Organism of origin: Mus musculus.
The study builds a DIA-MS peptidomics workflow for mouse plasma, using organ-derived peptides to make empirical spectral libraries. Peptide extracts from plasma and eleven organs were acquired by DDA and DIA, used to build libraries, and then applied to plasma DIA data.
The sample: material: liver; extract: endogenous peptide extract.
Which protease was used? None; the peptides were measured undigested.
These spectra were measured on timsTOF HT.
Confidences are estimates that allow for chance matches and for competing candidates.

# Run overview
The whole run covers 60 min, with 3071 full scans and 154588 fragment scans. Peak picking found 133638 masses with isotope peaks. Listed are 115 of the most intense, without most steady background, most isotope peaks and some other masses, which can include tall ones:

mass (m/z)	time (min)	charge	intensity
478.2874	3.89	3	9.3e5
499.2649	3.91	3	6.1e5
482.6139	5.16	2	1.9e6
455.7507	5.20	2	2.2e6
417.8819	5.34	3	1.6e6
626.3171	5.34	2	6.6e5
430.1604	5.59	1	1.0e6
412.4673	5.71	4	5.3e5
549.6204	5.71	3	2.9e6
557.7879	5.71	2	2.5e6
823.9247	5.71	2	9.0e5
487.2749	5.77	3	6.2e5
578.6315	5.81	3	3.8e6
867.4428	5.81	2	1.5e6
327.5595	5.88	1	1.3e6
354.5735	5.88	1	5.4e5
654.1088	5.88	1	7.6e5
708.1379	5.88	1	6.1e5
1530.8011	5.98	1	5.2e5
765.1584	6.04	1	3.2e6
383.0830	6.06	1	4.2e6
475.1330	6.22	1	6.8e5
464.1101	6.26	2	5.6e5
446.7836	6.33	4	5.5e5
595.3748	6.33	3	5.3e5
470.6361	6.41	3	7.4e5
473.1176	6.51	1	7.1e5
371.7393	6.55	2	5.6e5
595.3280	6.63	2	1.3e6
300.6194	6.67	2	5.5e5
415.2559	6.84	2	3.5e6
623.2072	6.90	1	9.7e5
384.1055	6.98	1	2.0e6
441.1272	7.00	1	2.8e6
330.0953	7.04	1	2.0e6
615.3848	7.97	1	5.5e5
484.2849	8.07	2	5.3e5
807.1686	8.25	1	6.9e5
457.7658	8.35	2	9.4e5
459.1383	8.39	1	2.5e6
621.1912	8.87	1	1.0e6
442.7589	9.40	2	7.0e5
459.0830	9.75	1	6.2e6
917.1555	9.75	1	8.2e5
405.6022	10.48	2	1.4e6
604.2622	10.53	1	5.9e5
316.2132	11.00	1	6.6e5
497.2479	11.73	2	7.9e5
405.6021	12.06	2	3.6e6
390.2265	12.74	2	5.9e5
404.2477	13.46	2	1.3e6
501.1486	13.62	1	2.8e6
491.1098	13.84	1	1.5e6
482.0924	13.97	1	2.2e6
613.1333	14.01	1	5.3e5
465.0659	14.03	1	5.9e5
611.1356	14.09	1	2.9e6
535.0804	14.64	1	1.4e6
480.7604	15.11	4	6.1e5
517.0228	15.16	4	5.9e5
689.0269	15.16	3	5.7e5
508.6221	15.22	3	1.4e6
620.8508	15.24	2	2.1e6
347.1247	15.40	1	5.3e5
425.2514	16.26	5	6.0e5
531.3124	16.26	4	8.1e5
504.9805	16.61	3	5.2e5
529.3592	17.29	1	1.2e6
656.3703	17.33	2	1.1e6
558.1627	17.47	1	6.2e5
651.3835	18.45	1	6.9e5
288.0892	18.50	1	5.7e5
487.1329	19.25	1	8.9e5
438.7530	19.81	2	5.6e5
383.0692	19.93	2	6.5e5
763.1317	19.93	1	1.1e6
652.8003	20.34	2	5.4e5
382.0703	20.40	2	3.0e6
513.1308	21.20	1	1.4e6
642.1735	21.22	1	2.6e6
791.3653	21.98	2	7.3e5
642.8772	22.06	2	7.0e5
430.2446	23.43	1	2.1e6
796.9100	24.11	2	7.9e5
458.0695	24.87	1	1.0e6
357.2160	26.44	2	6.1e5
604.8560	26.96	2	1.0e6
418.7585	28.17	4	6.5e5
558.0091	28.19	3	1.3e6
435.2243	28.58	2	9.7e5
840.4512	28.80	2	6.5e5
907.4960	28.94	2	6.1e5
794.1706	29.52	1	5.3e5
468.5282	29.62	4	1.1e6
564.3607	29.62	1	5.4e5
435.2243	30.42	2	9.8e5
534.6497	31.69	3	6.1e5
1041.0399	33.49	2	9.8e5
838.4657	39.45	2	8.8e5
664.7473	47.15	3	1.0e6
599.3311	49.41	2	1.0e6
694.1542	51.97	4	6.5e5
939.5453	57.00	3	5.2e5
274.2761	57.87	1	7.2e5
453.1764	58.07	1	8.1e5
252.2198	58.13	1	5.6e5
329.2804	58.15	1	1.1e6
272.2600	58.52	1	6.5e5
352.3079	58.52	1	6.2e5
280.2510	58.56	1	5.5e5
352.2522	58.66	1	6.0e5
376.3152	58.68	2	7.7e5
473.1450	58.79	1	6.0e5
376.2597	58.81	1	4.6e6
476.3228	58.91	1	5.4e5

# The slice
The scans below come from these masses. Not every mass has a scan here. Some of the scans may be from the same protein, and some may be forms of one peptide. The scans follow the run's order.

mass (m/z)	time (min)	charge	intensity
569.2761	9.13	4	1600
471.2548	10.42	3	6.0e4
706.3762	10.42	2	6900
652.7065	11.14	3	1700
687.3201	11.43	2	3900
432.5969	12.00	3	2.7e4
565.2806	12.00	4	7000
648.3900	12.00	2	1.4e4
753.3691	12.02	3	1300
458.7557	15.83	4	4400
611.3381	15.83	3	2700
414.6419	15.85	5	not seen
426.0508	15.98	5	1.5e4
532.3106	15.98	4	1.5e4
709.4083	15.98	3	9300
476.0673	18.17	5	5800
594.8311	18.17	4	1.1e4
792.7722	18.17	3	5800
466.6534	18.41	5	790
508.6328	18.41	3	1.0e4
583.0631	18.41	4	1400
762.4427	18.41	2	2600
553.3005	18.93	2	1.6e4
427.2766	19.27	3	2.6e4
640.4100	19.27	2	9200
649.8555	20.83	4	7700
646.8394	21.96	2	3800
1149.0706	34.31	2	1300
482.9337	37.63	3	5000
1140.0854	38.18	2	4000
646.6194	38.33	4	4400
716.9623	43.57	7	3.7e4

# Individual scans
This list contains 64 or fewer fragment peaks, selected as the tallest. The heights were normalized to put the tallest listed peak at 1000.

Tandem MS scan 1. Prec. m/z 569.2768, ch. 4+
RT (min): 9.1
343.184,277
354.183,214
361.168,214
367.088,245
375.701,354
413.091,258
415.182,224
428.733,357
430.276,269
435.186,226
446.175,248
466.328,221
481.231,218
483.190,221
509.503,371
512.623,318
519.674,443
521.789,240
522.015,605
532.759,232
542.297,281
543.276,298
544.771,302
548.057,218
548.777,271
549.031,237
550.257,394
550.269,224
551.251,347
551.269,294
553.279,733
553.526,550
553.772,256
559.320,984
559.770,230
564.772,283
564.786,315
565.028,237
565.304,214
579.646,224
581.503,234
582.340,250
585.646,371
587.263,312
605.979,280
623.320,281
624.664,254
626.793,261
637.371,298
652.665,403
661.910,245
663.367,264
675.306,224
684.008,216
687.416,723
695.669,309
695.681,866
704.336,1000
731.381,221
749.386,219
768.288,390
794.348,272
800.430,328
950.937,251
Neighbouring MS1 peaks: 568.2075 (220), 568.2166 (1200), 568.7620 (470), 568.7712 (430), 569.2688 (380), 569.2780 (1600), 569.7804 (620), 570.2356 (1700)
Match: [+42.0106]-M[+15.9949]ESNHKSGDGLSGTQKEAALR
Confidence: 90%
Fragment matches: 430.276 y4; 521.789 y10-H2O^2; 522.015 y20^4; 542.297 y5-NH3; 553.279 p-CH4SO^4; 553.526 p-CH4SO^4 iso1; 553.772 p-CH4SO^4 iso2; 559.320 y5; 564.772 p-H2O^4; 565.028 p-NH3^4; 585.646 y17^3; 652.665 y19^3; 687.416 y6; 695.681 y20^3; 768.288 b6-NH3; 794.348 b15^2; 800.430 y16-H2O^2

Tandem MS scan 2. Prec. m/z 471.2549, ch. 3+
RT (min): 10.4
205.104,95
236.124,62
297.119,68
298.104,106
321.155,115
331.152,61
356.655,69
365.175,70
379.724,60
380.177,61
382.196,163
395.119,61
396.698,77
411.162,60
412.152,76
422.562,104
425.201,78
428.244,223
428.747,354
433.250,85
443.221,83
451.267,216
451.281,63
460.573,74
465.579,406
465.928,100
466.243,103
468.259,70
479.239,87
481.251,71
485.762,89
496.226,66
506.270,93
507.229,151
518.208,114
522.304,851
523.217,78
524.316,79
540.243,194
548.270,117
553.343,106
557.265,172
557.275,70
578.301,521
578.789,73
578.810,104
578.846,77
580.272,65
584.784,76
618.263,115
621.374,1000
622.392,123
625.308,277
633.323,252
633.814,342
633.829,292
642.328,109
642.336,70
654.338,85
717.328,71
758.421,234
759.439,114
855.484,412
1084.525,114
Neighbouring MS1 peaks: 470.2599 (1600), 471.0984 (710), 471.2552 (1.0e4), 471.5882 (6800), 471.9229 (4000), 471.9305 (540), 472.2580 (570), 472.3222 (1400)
Match: KQADNPHVALYR
Confidence: 99%
Fragment matches: 321.155 y2-NH3; 379.724 y6^2; 428.244 y7^2; 443.221 b4; 451.267 y3; 465.579 p-NH3^3; 481.251 b9^2; 522.304 y4; 540.243 b5-NH3; 557.265 b5; 578.301 y10^2; 621.374 y5; 633.323 y11-H2O^2; 633.814 y11-NH3^2; 633.829 y11-H2O^2 iso1; 642.328 y11^2; 758.421 y6; 855.484 y7

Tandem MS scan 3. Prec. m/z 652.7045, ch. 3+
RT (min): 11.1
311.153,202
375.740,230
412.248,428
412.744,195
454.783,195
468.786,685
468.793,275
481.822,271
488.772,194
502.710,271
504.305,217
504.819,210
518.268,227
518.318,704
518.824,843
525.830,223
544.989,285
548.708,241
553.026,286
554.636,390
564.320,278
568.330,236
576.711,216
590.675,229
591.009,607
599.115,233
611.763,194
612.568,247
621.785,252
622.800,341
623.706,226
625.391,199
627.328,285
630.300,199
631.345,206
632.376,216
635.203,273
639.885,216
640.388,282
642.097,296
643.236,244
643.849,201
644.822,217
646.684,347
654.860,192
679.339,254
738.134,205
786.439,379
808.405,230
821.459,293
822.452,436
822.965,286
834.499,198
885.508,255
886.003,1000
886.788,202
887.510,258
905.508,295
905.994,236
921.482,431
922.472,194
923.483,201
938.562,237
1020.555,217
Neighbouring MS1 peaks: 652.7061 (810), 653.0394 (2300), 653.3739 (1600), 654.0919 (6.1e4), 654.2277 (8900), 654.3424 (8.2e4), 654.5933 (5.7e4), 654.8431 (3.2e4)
Match: SVKAKTAHIVLEDGTKMK
Confidence: 90%
Fragment matches: 412.248 b8^2; 468.786 b9^2; 518.318 b10^2; 518.824 b10^2 iso1; 564.320 y5; 590.675 y16^3; 627.328 y11-NH3^2; 679.339 y6; 808.405 y7; 821.459 y15^2; 885.508 y16^2; 905.508 b17^2; 921.482 y8; 1020.555 y9

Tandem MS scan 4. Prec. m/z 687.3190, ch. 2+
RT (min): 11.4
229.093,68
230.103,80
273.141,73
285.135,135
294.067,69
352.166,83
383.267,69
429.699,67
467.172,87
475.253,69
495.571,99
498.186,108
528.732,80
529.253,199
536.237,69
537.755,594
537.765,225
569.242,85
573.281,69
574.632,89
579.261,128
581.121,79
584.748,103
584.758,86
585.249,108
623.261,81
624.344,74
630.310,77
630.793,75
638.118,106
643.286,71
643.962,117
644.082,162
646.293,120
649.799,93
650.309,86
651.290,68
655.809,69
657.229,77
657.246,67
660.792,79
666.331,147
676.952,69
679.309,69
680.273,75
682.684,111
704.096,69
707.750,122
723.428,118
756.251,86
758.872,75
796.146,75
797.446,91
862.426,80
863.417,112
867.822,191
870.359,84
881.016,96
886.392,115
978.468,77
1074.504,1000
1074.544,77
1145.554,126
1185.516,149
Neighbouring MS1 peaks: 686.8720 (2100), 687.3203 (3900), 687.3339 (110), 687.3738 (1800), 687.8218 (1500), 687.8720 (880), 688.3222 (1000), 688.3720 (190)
Match: NGGAPDTTARDELG
Confidence: 90%
Fragment matches: 229.093 b3; 528.732 b11^2; 529.253 y10-NH3^2; 537.755 y10^2; 573.281 y11^2; 584.748 b12-NH3^2; 585.249 b12-NH3^2 iso1; 649.799 b13^2; 862.426 y8; 1074.504 y10; 1145.554 y11; 1185.516 b12

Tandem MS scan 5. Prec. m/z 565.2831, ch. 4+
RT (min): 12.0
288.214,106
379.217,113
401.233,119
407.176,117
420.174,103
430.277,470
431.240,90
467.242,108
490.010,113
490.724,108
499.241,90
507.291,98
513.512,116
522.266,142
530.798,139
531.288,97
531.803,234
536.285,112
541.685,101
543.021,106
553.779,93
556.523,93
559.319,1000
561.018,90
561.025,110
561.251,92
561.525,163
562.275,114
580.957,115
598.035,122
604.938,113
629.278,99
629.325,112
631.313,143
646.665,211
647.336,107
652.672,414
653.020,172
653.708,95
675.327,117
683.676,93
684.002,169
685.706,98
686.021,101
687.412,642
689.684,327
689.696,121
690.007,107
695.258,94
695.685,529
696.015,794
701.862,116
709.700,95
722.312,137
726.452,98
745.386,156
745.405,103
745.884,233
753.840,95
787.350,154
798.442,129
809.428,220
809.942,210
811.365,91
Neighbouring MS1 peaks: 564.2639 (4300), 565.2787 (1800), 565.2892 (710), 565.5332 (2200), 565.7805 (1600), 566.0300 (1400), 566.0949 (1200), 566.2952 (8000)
Relative to scan 1, the neutral mass is about 15.97 Da lighter. Recurring here: scan 1's y4, y5, y6, y19^3 and y20^3.
Match: [+42.0106]-MESNHKSGDGLSGTQKEAALR
Confidence: 90%
Fragment matches: 420.174 b7-NH3^2; 430.277 y4; 530.798 y10^2; 559.319 y5; 561.018 p-NH3^4; 652.672 y19^3; 687.412 y6; 695.685 y20^3; 696.015 y20^3 iso1; 701.862 y14^2; 722.312 b14^2; 745.386 y15^2; 745.884 y15^2 iso1; 798.442 y7-NH3; 809.428 y16^2

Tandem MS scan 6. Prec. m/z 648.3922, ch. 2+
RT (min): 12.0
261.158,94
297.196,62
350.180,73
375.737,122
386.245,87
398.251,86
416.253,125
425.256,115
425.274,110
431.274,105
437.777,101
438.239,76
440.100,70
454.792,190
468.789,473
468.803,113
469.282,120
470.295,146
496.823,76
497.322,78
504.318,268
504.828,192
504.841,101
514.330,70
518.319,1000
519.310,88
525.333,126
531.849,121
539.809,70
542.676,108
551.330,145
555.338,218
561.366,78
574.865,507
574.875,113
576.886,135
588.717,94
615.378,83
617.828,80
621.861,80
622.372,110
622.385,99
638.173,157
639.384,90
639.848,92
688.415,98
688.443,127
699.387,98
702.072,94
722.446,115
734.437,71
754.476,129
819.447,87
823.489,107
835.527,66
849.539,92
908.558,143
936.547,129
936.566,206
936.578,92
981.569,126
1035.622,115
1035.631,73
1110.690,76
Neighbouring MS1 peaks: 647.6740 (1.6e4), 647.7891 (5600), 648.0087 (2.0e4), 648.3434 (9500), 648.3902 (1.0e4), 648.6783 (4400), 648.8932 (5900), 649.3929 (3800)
Compared with scan 3, the neutral mass is about 660.32 Da lighter. Recurring here: that scan's b9^2 and b10^2. Moved by the same mass, divided by the ion's charge: scan 3's y16^2 to 555.338 (y10^2 here).
Match: SVKAKTAHIVLE
Confidence: 99%
Fragment matches: 297.196 b3-H2O; 386.245 b4; 468.789 b9^2; 514.330 b5; 518.319 b10^2; 555.338 y10^2; 574.865 b11^2; 615.378 b6; 639.384 p-H2O^2; 823.489 b8; 936.566 b9; 981.569 y9; 1035.631 b10

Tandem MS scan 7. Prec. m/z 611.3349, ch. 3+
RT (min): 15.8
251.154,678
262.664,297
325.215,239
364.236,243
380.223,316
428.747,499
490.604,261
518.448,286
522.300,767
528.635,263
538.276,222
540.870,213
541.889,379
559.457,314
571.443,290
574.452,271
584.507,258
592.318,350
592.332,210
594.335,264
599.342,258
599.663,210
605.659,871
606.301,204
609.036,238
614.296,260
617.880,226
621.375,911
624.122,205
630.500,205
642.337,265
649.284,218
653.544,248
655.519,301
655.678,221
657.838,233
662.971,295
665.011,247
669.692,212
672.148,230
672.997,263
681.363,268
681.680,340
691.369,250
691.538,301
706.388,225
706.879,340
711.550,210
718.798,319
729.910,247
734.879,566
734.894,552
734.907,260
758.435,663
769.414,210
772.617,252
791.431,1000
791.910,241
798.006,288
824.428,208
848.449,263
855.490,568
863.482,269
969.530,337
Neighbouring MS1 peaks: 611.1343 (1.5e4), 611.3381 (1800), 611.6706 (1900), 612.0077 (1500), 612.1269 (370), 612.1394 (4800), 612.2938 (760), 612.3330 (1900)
Against scan 2, the neutral mass is about 420.24 Da heavier. Shared peaks include scan 2's y4, y5, y6, y7 and y11^2. Moved by the same mass, divided by the ion's charge: that scan's b9^2 to 691.369 (b13^2 here).
Match: HLLGKQADNPHVALYR
Confidence: 99%
Fragment matches: 251.154 b2; 364.236 b3; 522.300 y4; 605.659 p-NH3^3; 621.375 y5; 642.337 y11^2; 691.369 b13^2; 706.388 y12^2; 734.879 y13^2; 758.435 y6; 791.431 y14^2; 855.490 y7; 863.482 b8; 969.530 y8

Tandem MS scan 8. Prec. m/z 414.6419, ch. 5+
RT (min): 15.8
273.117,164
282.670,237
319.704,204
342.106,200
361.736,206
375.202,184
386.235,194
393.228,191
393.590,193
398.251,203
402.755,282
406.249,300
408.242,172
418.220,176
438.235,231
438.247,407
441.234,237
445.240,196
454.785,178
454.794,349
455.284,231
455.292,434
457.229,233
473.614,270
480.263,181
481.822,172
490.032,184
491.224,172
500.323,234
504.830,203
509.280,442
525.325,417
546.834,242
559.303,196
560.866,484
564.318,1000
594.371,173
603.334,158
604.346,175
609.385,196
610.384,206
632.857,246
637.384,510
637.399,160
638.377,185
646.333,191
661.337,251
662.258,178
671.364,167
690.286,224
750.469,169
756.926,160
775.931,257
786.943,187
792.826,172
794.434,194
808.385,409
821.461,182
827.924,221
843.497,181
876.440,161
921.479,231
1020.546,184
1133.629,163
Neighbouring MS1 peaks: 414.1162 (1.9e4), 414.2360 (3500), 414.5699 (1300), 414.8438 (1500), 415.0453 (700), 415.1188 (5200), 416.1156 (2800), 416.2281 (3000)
Relative to scan 3, the neutral mass is about 113.08 Da heavier. The peaks in common include that scan's y5, y8, y9 and y15^2. Moved by the same mass, divided by the ion's charge: scan 3's b9^2 to 525.325 (b10^2 here).
Match: LSVKAKTAHIVLEDGTKMK
Confidence: 90%
Fragment matches: 406.249 y3; 438.247 internal KTAH; 455.284 internal IVLE; 457.229 internal VLED; 525.325 b10^2; 564.318 y5; 610.384 b6-NH3; 661.337 y6-H2O; 671.364 y12^2; 808.385 y7; 821.461 y15^2; 921.479 y8; 1020.546 y9; 1133.629 y10

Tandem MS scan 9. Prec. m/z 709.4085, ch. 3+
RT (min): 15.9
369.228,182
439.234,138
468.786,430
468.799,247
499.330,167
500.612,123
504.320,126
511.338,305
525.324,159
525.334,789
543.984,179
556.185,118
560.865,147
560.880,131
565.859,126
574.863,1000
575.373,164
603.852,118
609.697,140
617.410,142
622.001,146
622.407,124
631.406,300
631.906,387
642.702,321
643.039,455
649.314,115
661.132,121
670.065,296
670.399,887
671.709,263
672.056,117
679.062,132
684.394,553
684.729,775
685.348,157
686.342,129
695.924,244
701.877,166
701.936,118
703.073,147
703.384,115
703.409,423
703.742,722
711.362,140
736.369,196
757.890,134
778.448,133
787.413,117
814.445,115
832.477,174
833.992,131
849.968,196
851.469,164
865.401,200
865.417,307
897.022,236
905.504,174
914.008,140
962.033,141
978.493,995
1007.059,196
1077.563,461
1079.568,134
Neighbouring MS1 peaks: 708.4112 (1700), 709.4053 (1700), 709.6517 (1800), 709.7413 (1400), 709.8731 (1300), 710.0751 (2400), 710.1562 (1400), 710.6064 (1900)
Compared with scan 8, this peptide measures about 57.03 Da heavier. Recurring here: scan 8's b10^2. Shifted by that mass, divided by the ion's charge: scan 8's y7 to 865.401 (y8 here), y8 to 978.493 (y9 here), y9 to 1077.563 (y10 here), y15^2 to 849.968 (y16^2 here).
Match: LSVKAKTAHIVLEDGTKMKG
Confidence: 99%
Fragment matches: 468.786 b9^2; 499.330 b5; 525.324 b10^2; 565.859 b11-H2O^2; 574.863 b11^2; 622.407 b12-H2O^2; 631.406 b12^2; 631.906 b12^2 iso1; 642.702 y18^3; 643.039 y18^3 iso1; 671.709 y19^3; 695.924 b13^2; 703.409 p-H2O^3; 703.742 p-NH3^3; 736.369 y7; 814.445 y15^2; 832.477 b16^2; 849.968 y16^2; 865.401 y8; 905.504 y17-NH3^2; 914.008 y17^2; 962.033 b18^2; 978.493 y9; 1007.059 y19^2; 1077.563 y10

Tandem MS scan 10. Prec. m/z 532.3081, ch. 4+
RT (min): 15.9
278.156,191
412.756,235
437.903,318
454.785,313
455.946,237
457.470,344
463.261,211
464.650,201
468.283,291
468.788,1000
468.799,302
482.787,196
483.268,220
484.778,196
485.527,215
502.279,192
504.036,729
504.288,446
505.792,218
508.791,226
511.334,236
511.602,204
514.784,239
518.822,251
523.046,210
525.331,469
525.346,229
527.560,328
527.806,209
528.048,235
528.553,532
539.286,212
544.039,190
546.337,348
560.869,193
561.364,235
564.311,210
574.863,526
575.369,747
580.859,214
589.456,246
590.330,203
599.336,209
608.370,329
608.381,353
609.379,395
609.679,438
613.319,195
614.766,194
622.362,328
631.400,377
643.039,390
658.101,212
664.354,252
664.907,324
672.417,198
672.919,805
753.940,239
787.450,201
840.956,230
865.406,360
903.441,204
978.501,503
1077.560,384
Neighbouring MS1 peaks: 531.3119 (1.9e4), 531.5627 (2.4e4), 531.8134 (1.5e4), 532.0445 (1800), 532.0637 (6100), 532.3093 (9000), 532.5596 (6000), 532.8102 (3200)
Same neutral mass as scan 9, in a different charge state and at about the same time. Shared peaks include scan 9's b9^2, b10^2, b11^2, b12^2, y8, y9 and y10.
Match: LSVKAKTAHIVLEDGTKMKG
Confidence: 90%
Fragment matches: 463.261 y4; 468.788 b9^2; 504.036 y19^4; 504.288 y19^4 iso1; 525.331 b10^2; 527.806 p-H2O^4; 528.048 p-NH3^4; 539.286 y10^2; 564.311 y5; 574.863 b11^2; 575.369 b11^2 iso1; 609.679 y17^3; 631.400 b12^2; 664.354 y12^2; 840.956 y16-H2O^2; 865.406 y8; 978.501 y9; 1077.560 y10

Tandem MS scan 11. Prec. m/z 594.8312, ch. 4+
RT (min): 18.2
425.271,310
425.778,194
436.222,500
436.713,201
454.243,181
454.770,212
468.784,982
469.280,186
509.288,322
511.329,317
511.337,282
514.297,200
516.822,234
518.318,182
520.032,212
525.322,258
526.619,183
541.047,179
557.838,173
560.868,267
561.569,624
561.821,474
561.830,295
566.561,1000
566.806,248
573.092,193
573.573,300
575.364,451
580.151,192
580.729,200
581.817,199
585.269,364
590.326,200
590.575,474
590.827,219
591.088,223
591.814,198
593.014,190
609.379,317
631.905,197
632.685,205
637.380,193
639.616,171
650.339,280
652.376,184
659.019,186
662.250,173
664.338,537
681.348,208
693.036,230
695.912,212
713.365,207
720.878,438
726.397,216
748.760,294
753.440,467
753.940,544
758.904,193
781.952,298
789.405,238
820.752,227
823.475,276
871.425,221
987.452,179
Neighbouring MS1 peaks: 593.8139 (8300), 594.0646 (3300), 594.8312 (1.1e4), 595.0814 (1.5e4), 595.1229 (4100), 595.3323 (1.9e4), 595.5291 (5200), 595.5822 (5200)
Compared with scan 9, the neutral mass is about 250.09 Da heavier. The peaks in common include that scan's b9^2, b10^2 and b13^2.
Match: LSVKAKTAHIVLEDGTKMKGYS
Confidence: 90%
Fragment matches: 436.222 y8^2; 468.784 b9^2; 516.822 b10-NH3^2; 520.032 y19^4; 525.322 b10^2; 566.561 y21^4; 585.269 y5; 590.326 p-H2O^4; 590.575 p-NH3^4; 590.827 p-NH3^4 iso1; 650.339 y18^3; 664.338 y12^2; 693.036 y19^3; 695.912 b13^2; 713.365 y6; 720.878 y13^2; 753.440 b14^2; 753.940 b14^2 iso1; 781.952 b15^2; 789.405 y14^2; 823.475 b16-H2O^2; 871.425 y8

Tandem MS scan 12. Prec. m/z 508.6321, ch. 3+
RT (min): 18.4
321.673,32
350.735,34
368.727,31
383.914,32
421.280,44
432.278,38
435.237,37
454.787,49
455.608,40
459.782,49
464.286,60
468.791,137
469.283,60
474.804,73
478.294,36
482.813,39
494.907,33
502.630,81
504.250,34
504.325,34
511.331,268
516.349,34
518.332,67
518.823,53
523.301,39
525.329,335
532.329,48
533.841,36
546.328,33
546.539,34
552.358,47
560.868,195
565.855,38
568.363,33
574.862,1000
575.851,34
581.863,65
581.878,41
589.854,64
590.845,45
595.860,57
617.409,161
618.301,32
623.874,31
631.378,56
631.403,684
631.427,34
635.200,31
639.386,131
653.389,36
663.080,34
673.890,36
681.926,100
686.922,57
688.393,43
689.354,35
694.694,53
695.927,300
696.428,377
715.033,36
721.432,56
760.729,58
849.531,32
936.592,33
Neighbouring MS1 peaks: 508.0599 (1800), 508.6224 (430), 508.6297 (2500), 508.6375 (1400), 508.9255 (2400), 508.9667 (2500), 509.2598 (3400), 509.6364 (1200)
Against scan 10, this peptide measures about 602.33 Da lighter. Recurring here: scan 10's b9^2, b10^2, b11^2 and b12^2.
Match: LSVKAKTAHIVLED
Confidence: 85%
Runners-up: something unlisted (15%)
Fragment matches: 459.782 b9-H2O^2; 468.791 b9^2; 502.630 p-H2O^3; 525.329 b10^2; 565.855 b11-H2O^2; 574.862 b11^2; 631.403 b12^2; 653.389 y12-H2O^2; 686.922 b13-H2O^2; 695.927 b13^2; 696.428 b13^2 iso1

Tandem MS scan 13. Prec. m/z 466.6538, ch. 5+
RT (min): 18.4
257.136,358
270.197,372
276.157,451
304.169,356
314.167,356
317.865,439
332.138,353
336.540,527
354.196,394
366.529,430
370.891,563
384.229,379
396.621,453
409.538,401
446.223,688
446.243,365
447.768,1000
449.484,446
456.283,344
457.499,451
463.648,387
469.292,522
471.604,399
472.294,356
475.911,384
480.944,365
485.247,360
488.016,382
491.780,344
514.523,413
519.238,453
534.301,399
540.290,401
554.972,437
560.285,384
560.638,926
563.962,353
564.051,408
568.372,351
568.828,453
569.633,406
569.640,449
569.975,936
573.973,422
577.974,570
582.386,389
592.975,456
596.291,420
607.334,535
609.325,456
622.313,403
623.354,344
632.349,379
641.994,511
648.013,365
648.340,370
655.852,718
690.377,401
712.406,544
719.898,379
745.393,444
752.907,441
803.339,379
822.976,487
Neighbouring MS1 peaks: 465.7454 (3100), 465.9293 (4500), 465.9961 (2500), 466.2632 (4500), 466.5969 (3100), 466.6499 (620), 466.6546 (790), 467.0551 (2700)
Match: RLNPERKMIGDKMHFSLKE
Confidence: 99%
Fragment matches: 270.197 b2; 276.157 y2; 384.229 b3; 446.223 y7^2; 447.768 b7^2; 569.640 b14^3; 573.973 y14^3; 596.291 y10^2; 655.852 b11^2; 719.898 b12^2

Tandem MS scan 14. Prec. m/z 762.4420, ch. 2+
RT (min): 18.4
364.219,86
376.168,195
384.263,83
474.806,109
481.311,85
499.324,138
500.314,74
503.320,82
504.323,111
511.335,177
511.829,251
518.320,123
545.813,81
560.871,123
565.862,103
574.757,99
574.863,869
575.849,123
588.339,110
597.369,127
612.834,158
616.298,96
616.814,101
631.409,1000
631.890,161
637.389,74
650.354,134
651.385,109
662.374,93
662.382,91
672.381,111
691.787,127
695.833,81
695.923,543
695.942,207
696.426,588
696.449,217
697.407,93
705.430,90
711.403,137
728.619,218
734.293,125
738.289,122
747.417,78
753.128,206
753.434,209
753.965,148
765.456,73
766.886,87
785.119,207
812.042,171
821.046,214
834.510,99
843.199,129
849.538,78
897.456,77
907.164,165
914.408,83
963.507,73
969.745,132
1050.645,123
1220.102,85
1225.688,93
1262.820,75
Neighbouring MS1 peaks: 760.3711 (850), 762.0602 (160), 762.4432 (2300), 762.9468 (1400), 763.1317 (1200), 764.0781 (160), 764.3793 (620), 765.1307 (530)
The same neutral mass as scan 12, at another charge and at about the same time. Shared peaks include that scan's b11^2, b12^2 and b13^2.
Match: LSVKAKTAHIVLED
Confidence: 90%
Fragment matches: 376.168 y3; 481.311 b5-H2O; 499.324 b5; 565.862 b11-H2O^2; 574.863 b11^2; 631.409 b12^2; 662.382 y12^2; 695.923 b13^2; 696.426 b13^2 iso1; 753.434 p-H2O^2; 897.456 y8

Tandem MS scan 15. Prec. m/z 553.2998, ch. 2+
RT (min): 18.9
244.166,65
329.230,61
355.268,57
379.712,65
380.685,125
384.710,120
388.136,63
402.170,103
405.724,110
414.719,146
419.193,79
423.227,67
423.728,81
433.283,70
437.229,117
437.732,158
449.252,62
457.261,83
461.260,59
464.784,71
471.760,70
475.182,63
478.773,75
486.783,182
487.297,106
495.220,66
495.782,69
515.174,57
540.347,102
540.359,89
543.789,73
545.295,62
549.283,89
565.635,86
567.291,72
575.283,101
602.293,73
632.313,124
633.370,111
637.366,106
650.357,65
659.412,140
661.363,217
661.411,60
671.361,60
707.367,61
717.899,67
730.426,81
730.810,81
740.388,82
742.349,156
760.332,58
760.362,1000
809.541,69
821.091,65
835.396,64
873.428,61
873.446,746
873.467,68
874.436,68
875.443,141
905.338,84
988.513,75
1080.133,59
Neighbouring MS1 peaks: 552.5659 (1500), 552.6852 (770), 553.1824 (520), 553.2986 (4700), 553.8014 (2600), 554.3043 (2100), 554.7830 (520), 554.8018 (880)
Match: DPAYKGQILT
Confidence: 99%
Fragment matches: 380.685 b7^2; 437.229 b8^2; 457.261 y4-NH3; 486.783 y9-H2O^2; 495.782 y9^2; 575.283 b5; 632.313 b6; 659.412 y6; 742.349 b7-H2O; 760.362 b7; 873.446 b8

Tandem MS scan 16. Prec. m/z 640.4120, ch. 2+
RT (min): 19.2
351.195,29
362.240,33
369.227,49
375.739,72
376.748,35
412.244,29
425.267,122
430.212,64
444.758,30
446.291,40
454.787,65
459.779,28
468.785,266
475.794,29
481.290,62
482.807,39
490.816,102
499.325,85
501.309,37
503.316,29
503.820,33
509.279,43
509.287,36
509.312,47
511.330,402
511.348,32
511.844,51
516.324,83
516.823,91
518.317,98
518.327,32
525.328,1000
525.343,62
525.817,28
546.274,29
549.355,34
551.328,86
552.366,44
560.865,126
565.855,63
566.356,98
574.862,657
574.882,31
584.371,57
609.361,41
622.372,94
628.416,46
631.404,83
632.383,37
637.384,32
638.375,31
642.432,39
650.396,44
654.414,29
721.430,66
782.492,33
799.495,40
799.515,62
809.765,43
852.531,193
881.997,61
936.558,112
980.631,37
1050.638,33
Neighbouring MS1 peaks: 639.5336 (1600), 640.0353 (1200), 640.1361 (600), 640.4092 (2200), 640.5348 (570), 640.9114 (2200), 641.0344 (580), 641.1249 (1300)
Against scan 12, this peptide measures about 244.07 Da lighter. The peaks in common include scan 12's b9^2, b10^2 and b11^2.
Match: LSVKAKTAHIVL
Confidence: 99%
Fragment matches: 459.779 b9-H2O^2; 468.785 b9^2; 490.816 y9^2; 499.325 b5; 516.324 b10-H2O^2; 516.823 b10-H2O^2 iso1; 525.328 b10^2; 565.855 b11-H2O^2; 574.862 b11^2; 631.404 p-H2O^2; 852.531 y8; 936.558 b9; 980.631 y9

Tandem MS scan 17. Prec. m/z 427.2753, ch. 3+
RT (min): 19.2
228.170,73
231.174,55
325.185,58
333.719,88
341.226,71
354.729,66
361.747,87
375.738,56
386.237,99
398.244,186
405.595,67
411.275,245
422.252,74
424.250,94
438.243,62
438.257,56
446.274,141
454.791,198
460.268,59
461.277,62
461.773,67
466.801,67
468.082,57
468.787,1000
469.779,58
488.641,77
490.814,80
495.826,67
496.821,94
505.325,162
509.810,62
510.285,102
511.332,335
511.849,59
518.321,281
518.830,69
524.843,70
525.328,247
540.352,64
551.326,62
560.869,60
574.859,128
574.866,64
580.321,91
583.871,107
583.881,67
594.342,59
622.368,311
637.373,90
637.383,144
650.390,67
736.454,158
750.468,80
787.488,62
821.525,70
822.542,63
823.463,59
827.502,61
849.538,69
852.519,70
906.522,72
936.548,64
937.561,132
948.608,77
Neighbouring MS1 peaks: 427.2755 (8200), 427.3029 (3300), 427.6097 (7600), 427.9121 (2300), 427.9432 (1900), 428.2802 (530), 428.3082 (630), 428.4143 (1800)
Same neutral mass as scan 16, at another charge and at about the same time. Recurring here: that scan's b9, b9^2, b10^2, b11^2, y8 and y9^2.
Match: LSVKAKTAHIVL
Confidence: 99%
Fragment matches: 231.174 y2; 438.243 internal KTAH; 460.268 b9-NH3^2; 468.787 b9^2; 490.814 y9^2; 525.328 b10^2; 540.352 y10^2; 574.859 b11^2; 583.871 y11^2; 852.519 y8; 936.548 b9

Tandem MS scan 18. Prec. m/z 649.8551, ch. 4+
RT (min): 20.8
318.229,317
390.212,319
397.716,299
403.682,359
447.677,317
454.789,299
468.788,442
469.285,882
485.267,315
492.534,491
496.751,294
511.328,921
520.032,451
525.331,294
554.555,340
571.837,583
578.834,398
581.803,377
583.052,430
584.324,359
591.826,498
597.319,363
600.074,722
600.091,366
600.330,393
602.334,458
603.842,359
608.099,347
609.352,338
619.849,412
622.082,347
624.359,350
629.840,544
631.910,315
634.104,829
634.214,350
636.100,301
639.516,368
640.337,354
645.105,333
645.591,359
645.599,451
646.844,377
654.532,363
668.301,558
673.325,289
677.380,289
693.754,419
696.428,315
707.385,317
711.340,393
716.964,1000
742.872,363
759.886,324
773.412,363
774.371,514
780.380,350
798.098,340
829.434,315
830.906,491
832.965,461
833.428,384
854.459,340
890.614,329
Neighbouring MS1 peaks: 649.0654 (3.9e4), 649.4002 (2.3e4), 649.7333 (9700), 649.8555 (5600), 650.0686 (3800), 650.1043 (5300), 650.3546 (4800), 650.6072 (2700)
Compared with scan 11, this peptide measures about 220.10 Da heavier. Shared peaks include scan 11's b9^2 and b10^2. Shifted by that mass, divided by the ion's charge: that scan's y12^2 to 774.371 (y14^2 here).
Match: LSVKAKTAHIVLEDGTKM[+15.9949]KGYSFG
Confidence: 60%
Runners-up: something unlisted (40%)
Fragment matches: 468.788 b9^2; 525.331 b10^2; 645.591 p-NH3^4; 668.301 y12^2; 774.371 y14^2; 830.906 y15^2

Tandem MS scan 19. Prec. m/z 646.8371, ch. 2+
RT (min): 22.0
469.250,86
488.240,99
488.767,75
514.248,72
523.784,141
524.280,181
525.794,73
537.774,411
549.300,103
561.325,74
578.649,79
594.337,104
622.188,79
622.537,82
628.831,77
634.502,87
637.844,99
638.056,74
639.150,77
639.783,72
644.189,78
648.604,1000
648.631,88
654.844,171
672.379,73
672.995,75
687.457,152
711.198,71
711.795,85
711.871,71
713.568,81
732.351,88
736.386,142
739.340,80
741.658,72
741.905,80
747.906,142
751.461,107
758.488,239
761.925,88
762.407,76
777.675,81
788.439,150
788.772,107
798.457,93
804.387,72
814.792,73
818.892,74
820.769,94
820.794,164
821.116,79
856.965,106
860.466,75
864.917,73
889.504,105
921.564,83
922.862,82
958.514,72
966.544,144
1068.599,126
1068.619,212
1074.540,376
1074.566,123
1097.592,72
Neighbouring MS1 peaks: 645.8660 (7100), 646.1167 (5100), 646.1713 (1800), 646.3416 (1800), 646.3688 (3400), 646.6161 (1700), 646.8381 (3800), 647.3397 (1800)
Match: ASASSTNLKDVLS
Confidence: 99%
Fragment matches: 488.240 b10^2; 488.767 y9^2; 537.774 b11^2; 561.325 y5; 732.351 b8; 889.504 y8; 958.514 y9-H2O; 1074.540 b11

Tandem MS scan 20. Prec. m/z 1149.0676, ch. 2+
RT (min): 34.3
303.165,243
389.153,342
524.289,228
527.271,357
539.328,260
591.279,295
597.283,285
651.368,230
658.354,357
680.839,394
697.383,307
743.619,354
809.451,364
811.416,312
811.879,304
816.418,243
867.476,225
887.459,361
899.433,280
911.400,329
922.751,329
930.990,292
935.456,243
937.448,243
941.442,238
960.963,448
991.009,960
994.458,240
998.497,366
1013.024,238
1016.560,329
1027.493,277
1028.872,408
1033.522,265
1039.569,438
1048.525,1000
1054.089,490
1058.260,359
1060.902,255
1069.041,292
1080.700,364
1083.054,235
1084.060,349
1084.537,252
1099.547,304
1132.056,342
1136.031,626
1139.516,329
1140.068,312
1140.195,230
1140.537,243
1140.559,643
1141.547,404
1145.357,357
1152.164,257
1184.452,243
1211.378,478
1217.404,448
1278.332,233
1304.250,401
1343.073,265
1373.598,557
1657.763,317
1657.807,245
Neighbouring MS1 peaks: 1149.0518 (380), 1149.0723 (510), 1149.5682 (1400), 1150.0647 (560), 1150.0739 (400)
Match: MANPIIGNGGAPDTTARDELGLN
Confidence: 90%
Fragment matches: 303.165 y3; 527.271 b5; 697.383 b7; 811.416 b8; 816.418 y7; 887.459 y8; 941.442 b19^2; 991.009 y20^2; 1083.054 b22^2; 1140.068 p-H2O^2; 1140.559 p-NH3^2; 1657.763 y17

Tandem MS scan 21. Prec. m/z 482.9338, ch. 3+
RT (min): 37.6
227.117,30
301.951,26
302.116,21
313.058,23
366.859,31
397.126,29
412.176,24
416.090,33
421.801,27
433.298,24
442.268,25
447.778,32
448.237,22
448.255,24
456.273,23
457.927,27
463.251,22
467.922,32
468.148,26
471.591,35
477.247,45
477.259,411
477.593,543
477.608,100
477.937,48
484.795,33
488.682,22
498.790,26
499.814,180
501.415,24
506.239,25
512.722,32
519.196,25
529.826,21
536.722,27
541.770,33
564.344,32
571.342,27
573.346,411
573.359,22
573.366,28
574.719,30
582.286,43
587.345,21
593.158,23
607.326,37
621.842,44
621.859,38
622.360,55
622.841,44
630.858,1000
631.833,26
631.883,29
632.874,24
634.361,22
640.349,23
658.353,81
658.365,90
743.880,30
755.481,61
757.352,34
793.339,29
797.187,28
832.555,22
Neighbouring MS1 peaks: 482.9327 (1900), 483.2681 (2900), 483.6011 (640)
Match: WDFSRPGIRLLS
Confidence: 90%
Fragment matches: 302.116 b2; 447.778 y8-NH3^2; 477.259 p-NH3^3; 477.593 p-NH3^3 iso1; 499.814 y9^2; 506.239 internal DFSR; 564.344 y10-H2O^2; 573.346 y10^2; 621.859 y11-H2O^2; 622.360 y11-H2O^2 iso1; 630.858 y11^2; 755.481 y7

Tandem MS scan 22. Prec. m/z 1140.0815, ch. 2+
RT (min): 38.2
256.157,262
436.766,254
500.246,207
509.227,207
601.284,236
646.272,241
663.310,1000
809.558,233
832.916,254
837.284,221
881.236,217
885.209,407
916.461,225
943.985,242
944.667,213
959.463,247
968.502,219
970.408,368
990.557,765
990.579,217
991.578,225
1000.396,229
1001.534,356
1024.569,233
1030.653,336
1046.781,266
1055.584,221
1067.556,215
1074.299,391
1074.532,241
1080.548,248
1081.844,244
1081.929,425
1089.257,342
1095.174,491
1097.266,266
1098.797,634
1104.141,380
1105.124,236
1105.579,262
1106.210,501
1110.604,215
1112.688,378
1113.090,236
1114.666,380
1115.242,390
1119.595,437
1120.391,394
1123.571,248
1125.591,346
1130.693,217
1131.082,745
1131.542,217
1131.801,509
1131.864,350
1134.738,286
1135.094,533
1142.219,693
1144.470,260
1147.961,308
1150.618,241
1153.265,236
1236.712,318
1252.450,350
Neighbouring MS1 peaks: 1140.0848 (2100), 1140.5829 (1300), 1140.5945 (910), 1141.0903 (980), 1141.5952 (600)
Match: NTGLGGYPEALTDPAYKGQILT
Confidence: 60%
Runners-up: something unlisted (40%)
Fragment matches: 500.246 b6; 646.272 b7-NH3; 663.310 b7; 990.557 y9; 1074.532 y21-NH3^2; 1080.548 b21^2; 1105.579 y10; 1131.082 p-H2O^2

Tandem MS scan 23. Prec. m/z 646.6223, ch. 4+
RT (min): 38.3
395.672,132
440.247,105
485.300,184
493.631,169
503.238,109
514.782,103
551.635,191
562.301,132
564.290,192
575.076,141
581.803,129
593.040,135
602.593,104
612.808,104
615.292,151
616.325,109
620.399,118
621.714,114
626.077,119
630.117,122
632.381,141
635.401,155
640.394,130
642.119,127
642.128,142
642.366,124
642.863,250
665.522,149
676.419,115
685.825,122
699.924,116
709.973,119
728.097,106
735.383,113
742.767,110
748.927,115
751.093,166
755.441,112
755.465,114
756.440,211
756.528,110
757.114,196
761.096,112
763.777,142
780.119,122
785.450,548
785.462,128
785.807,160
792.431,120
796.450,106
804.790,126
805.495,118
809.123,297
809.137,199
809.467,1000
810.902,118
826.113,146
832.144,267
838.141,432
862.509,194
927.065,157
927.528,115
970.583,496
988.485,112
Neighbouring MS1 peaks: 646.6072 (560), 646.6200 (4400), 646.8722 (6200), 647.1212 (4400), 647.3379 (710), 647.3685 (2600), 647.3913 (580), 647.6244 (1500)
Match: ASASSTNLKDVLSNLIPKEQARIK
Confidence: 90%
Fragment matches: 485.300 y8^2; 642.119 p-H2O^4; 642.366 p-NH3^4; 755.465 y13^2; 756.440 y20^3; 785.450 y21^3; 809.137 y22^3; 838.141 y23^3; 862.509 y15^2

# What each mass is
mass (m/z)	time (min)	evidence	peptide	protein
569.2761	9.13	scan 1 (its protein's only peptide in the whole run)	[+42.0106]-M[+15.9949]ESNHKSGDGLSGTQKEAALR	A1cf (rests on one peptide)
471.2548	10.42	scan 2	KQADNPHVALYR	Hyou1
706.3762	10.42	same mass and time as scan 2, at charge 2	KQADNPHVALYR	Hyou1
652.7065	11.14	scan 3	SVKAKTAHIVLEDGTKMK	Cps1
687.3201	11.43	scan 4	NGGAPDTTARDELG	Cps1
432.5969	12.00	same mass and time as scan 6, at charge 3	SVKAKTAHIVLE	Cps1
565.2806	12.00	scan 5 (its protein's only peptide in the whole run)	[+42.0106]-MESNHKSGDGLSGTQKEAALR	A1cf (rests on one peptide)
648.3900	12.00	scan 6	SVKAKTAHIVLE	Cps1
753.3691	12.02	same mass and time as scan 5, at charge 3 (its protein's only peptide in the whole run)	[+42.0106]-MESNHKSGDGLSGTQKEAALR	A1cf (rests on one peptide)
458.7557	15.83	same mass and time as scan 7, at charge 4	HLLGKQADNPHVALYR	Hyou1
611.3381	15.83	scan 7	HLLGKQADNPHVALYR	Hyou1
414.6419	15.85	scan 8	LSVKAKTAHIVLEDGTKMK	Cps1
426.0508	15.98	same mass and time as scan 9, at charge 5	LSVKAKTAHIVLEDGTKMKG	Cps1
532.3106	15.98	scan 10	LSVKAKTAHIVLEDGTKMKG	Cps1
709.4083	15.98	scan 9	LSVKAKTAHIVLEDGTKMKG	Cps1
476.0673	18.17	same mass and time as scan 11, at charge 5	LSVKAKTAHIVLEDGTKMKGYS	Cps1
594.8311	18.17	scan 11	LSVKAKTAHIVLEDGTKMKGYS	Cps1
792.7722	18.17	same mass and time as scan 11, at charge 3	LSVKAKTAHIVLEDGTKMKGYS	Cps1
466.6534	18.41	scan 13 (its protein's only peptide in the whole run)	RLNPERKMIGDKMHFSLKE	Gtf2f1 (rests on one peptide)
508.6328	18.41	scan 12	LSVKAKTAHIVLED	Cps1
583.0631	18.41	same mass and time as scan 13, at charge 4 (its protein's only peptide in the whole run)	RLNPERKMIGDKMHFSLKE	Gtf2f1 (rests on one peptide)
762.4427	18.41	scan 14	LSVKAKTAHIVLED	Cps1
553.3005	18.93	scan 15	DPAYKGQILT	Cps1
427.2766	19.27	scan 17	LSVKAKTAHIVL	Cps1
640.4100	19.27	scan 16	LSVKAKTAHIVL	Cps1
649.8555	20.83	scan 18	LSVKAKTAHIVLEDGTKM[+15.9949]KGYSFG (uncertain)	Cps1, if the peptide is right
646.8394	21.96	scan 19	ASASSTNLKDVLS	Cs
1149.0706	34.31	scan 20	MANPIIGNGGAPDTTARDELGLN	Cps1
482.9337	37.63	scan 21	WDFSRPGIRLLS	Cps1
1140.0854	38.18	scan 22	NTGLGGYPEALTDPAYKGQILT (uncertain)	Cps1, if the peptide is right
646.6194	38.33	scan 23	ASASSTNLKDVLSNLIPKEQARIK	Cs
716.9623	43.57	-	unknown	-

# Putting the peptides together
- Scans 2 and 7: 2 peptides of Hypoxia up-regulated protein 1 (Hyou1, Q9JKR6). These scans cover residues 102-117 of its 999 residues.
- Scans 3, 4, 6, 8, 9, 10, 11, 12, 14, 15, 16, 17, 20 and 21: 11 peptides of Carbamoyl-phosphate synthase [ammonia], mitochondrial (Cps1, Q8C196). These scans cover residues 29-60 and 86-118 of its 1500 residues. Scans 18 and 22 may belong here too.
- Scans 19 and 23: 2 peptides of Citrate synthase, mitochondrial (Cs, Q9CZU6). These scans cover residues 26-49 of its 464 residues.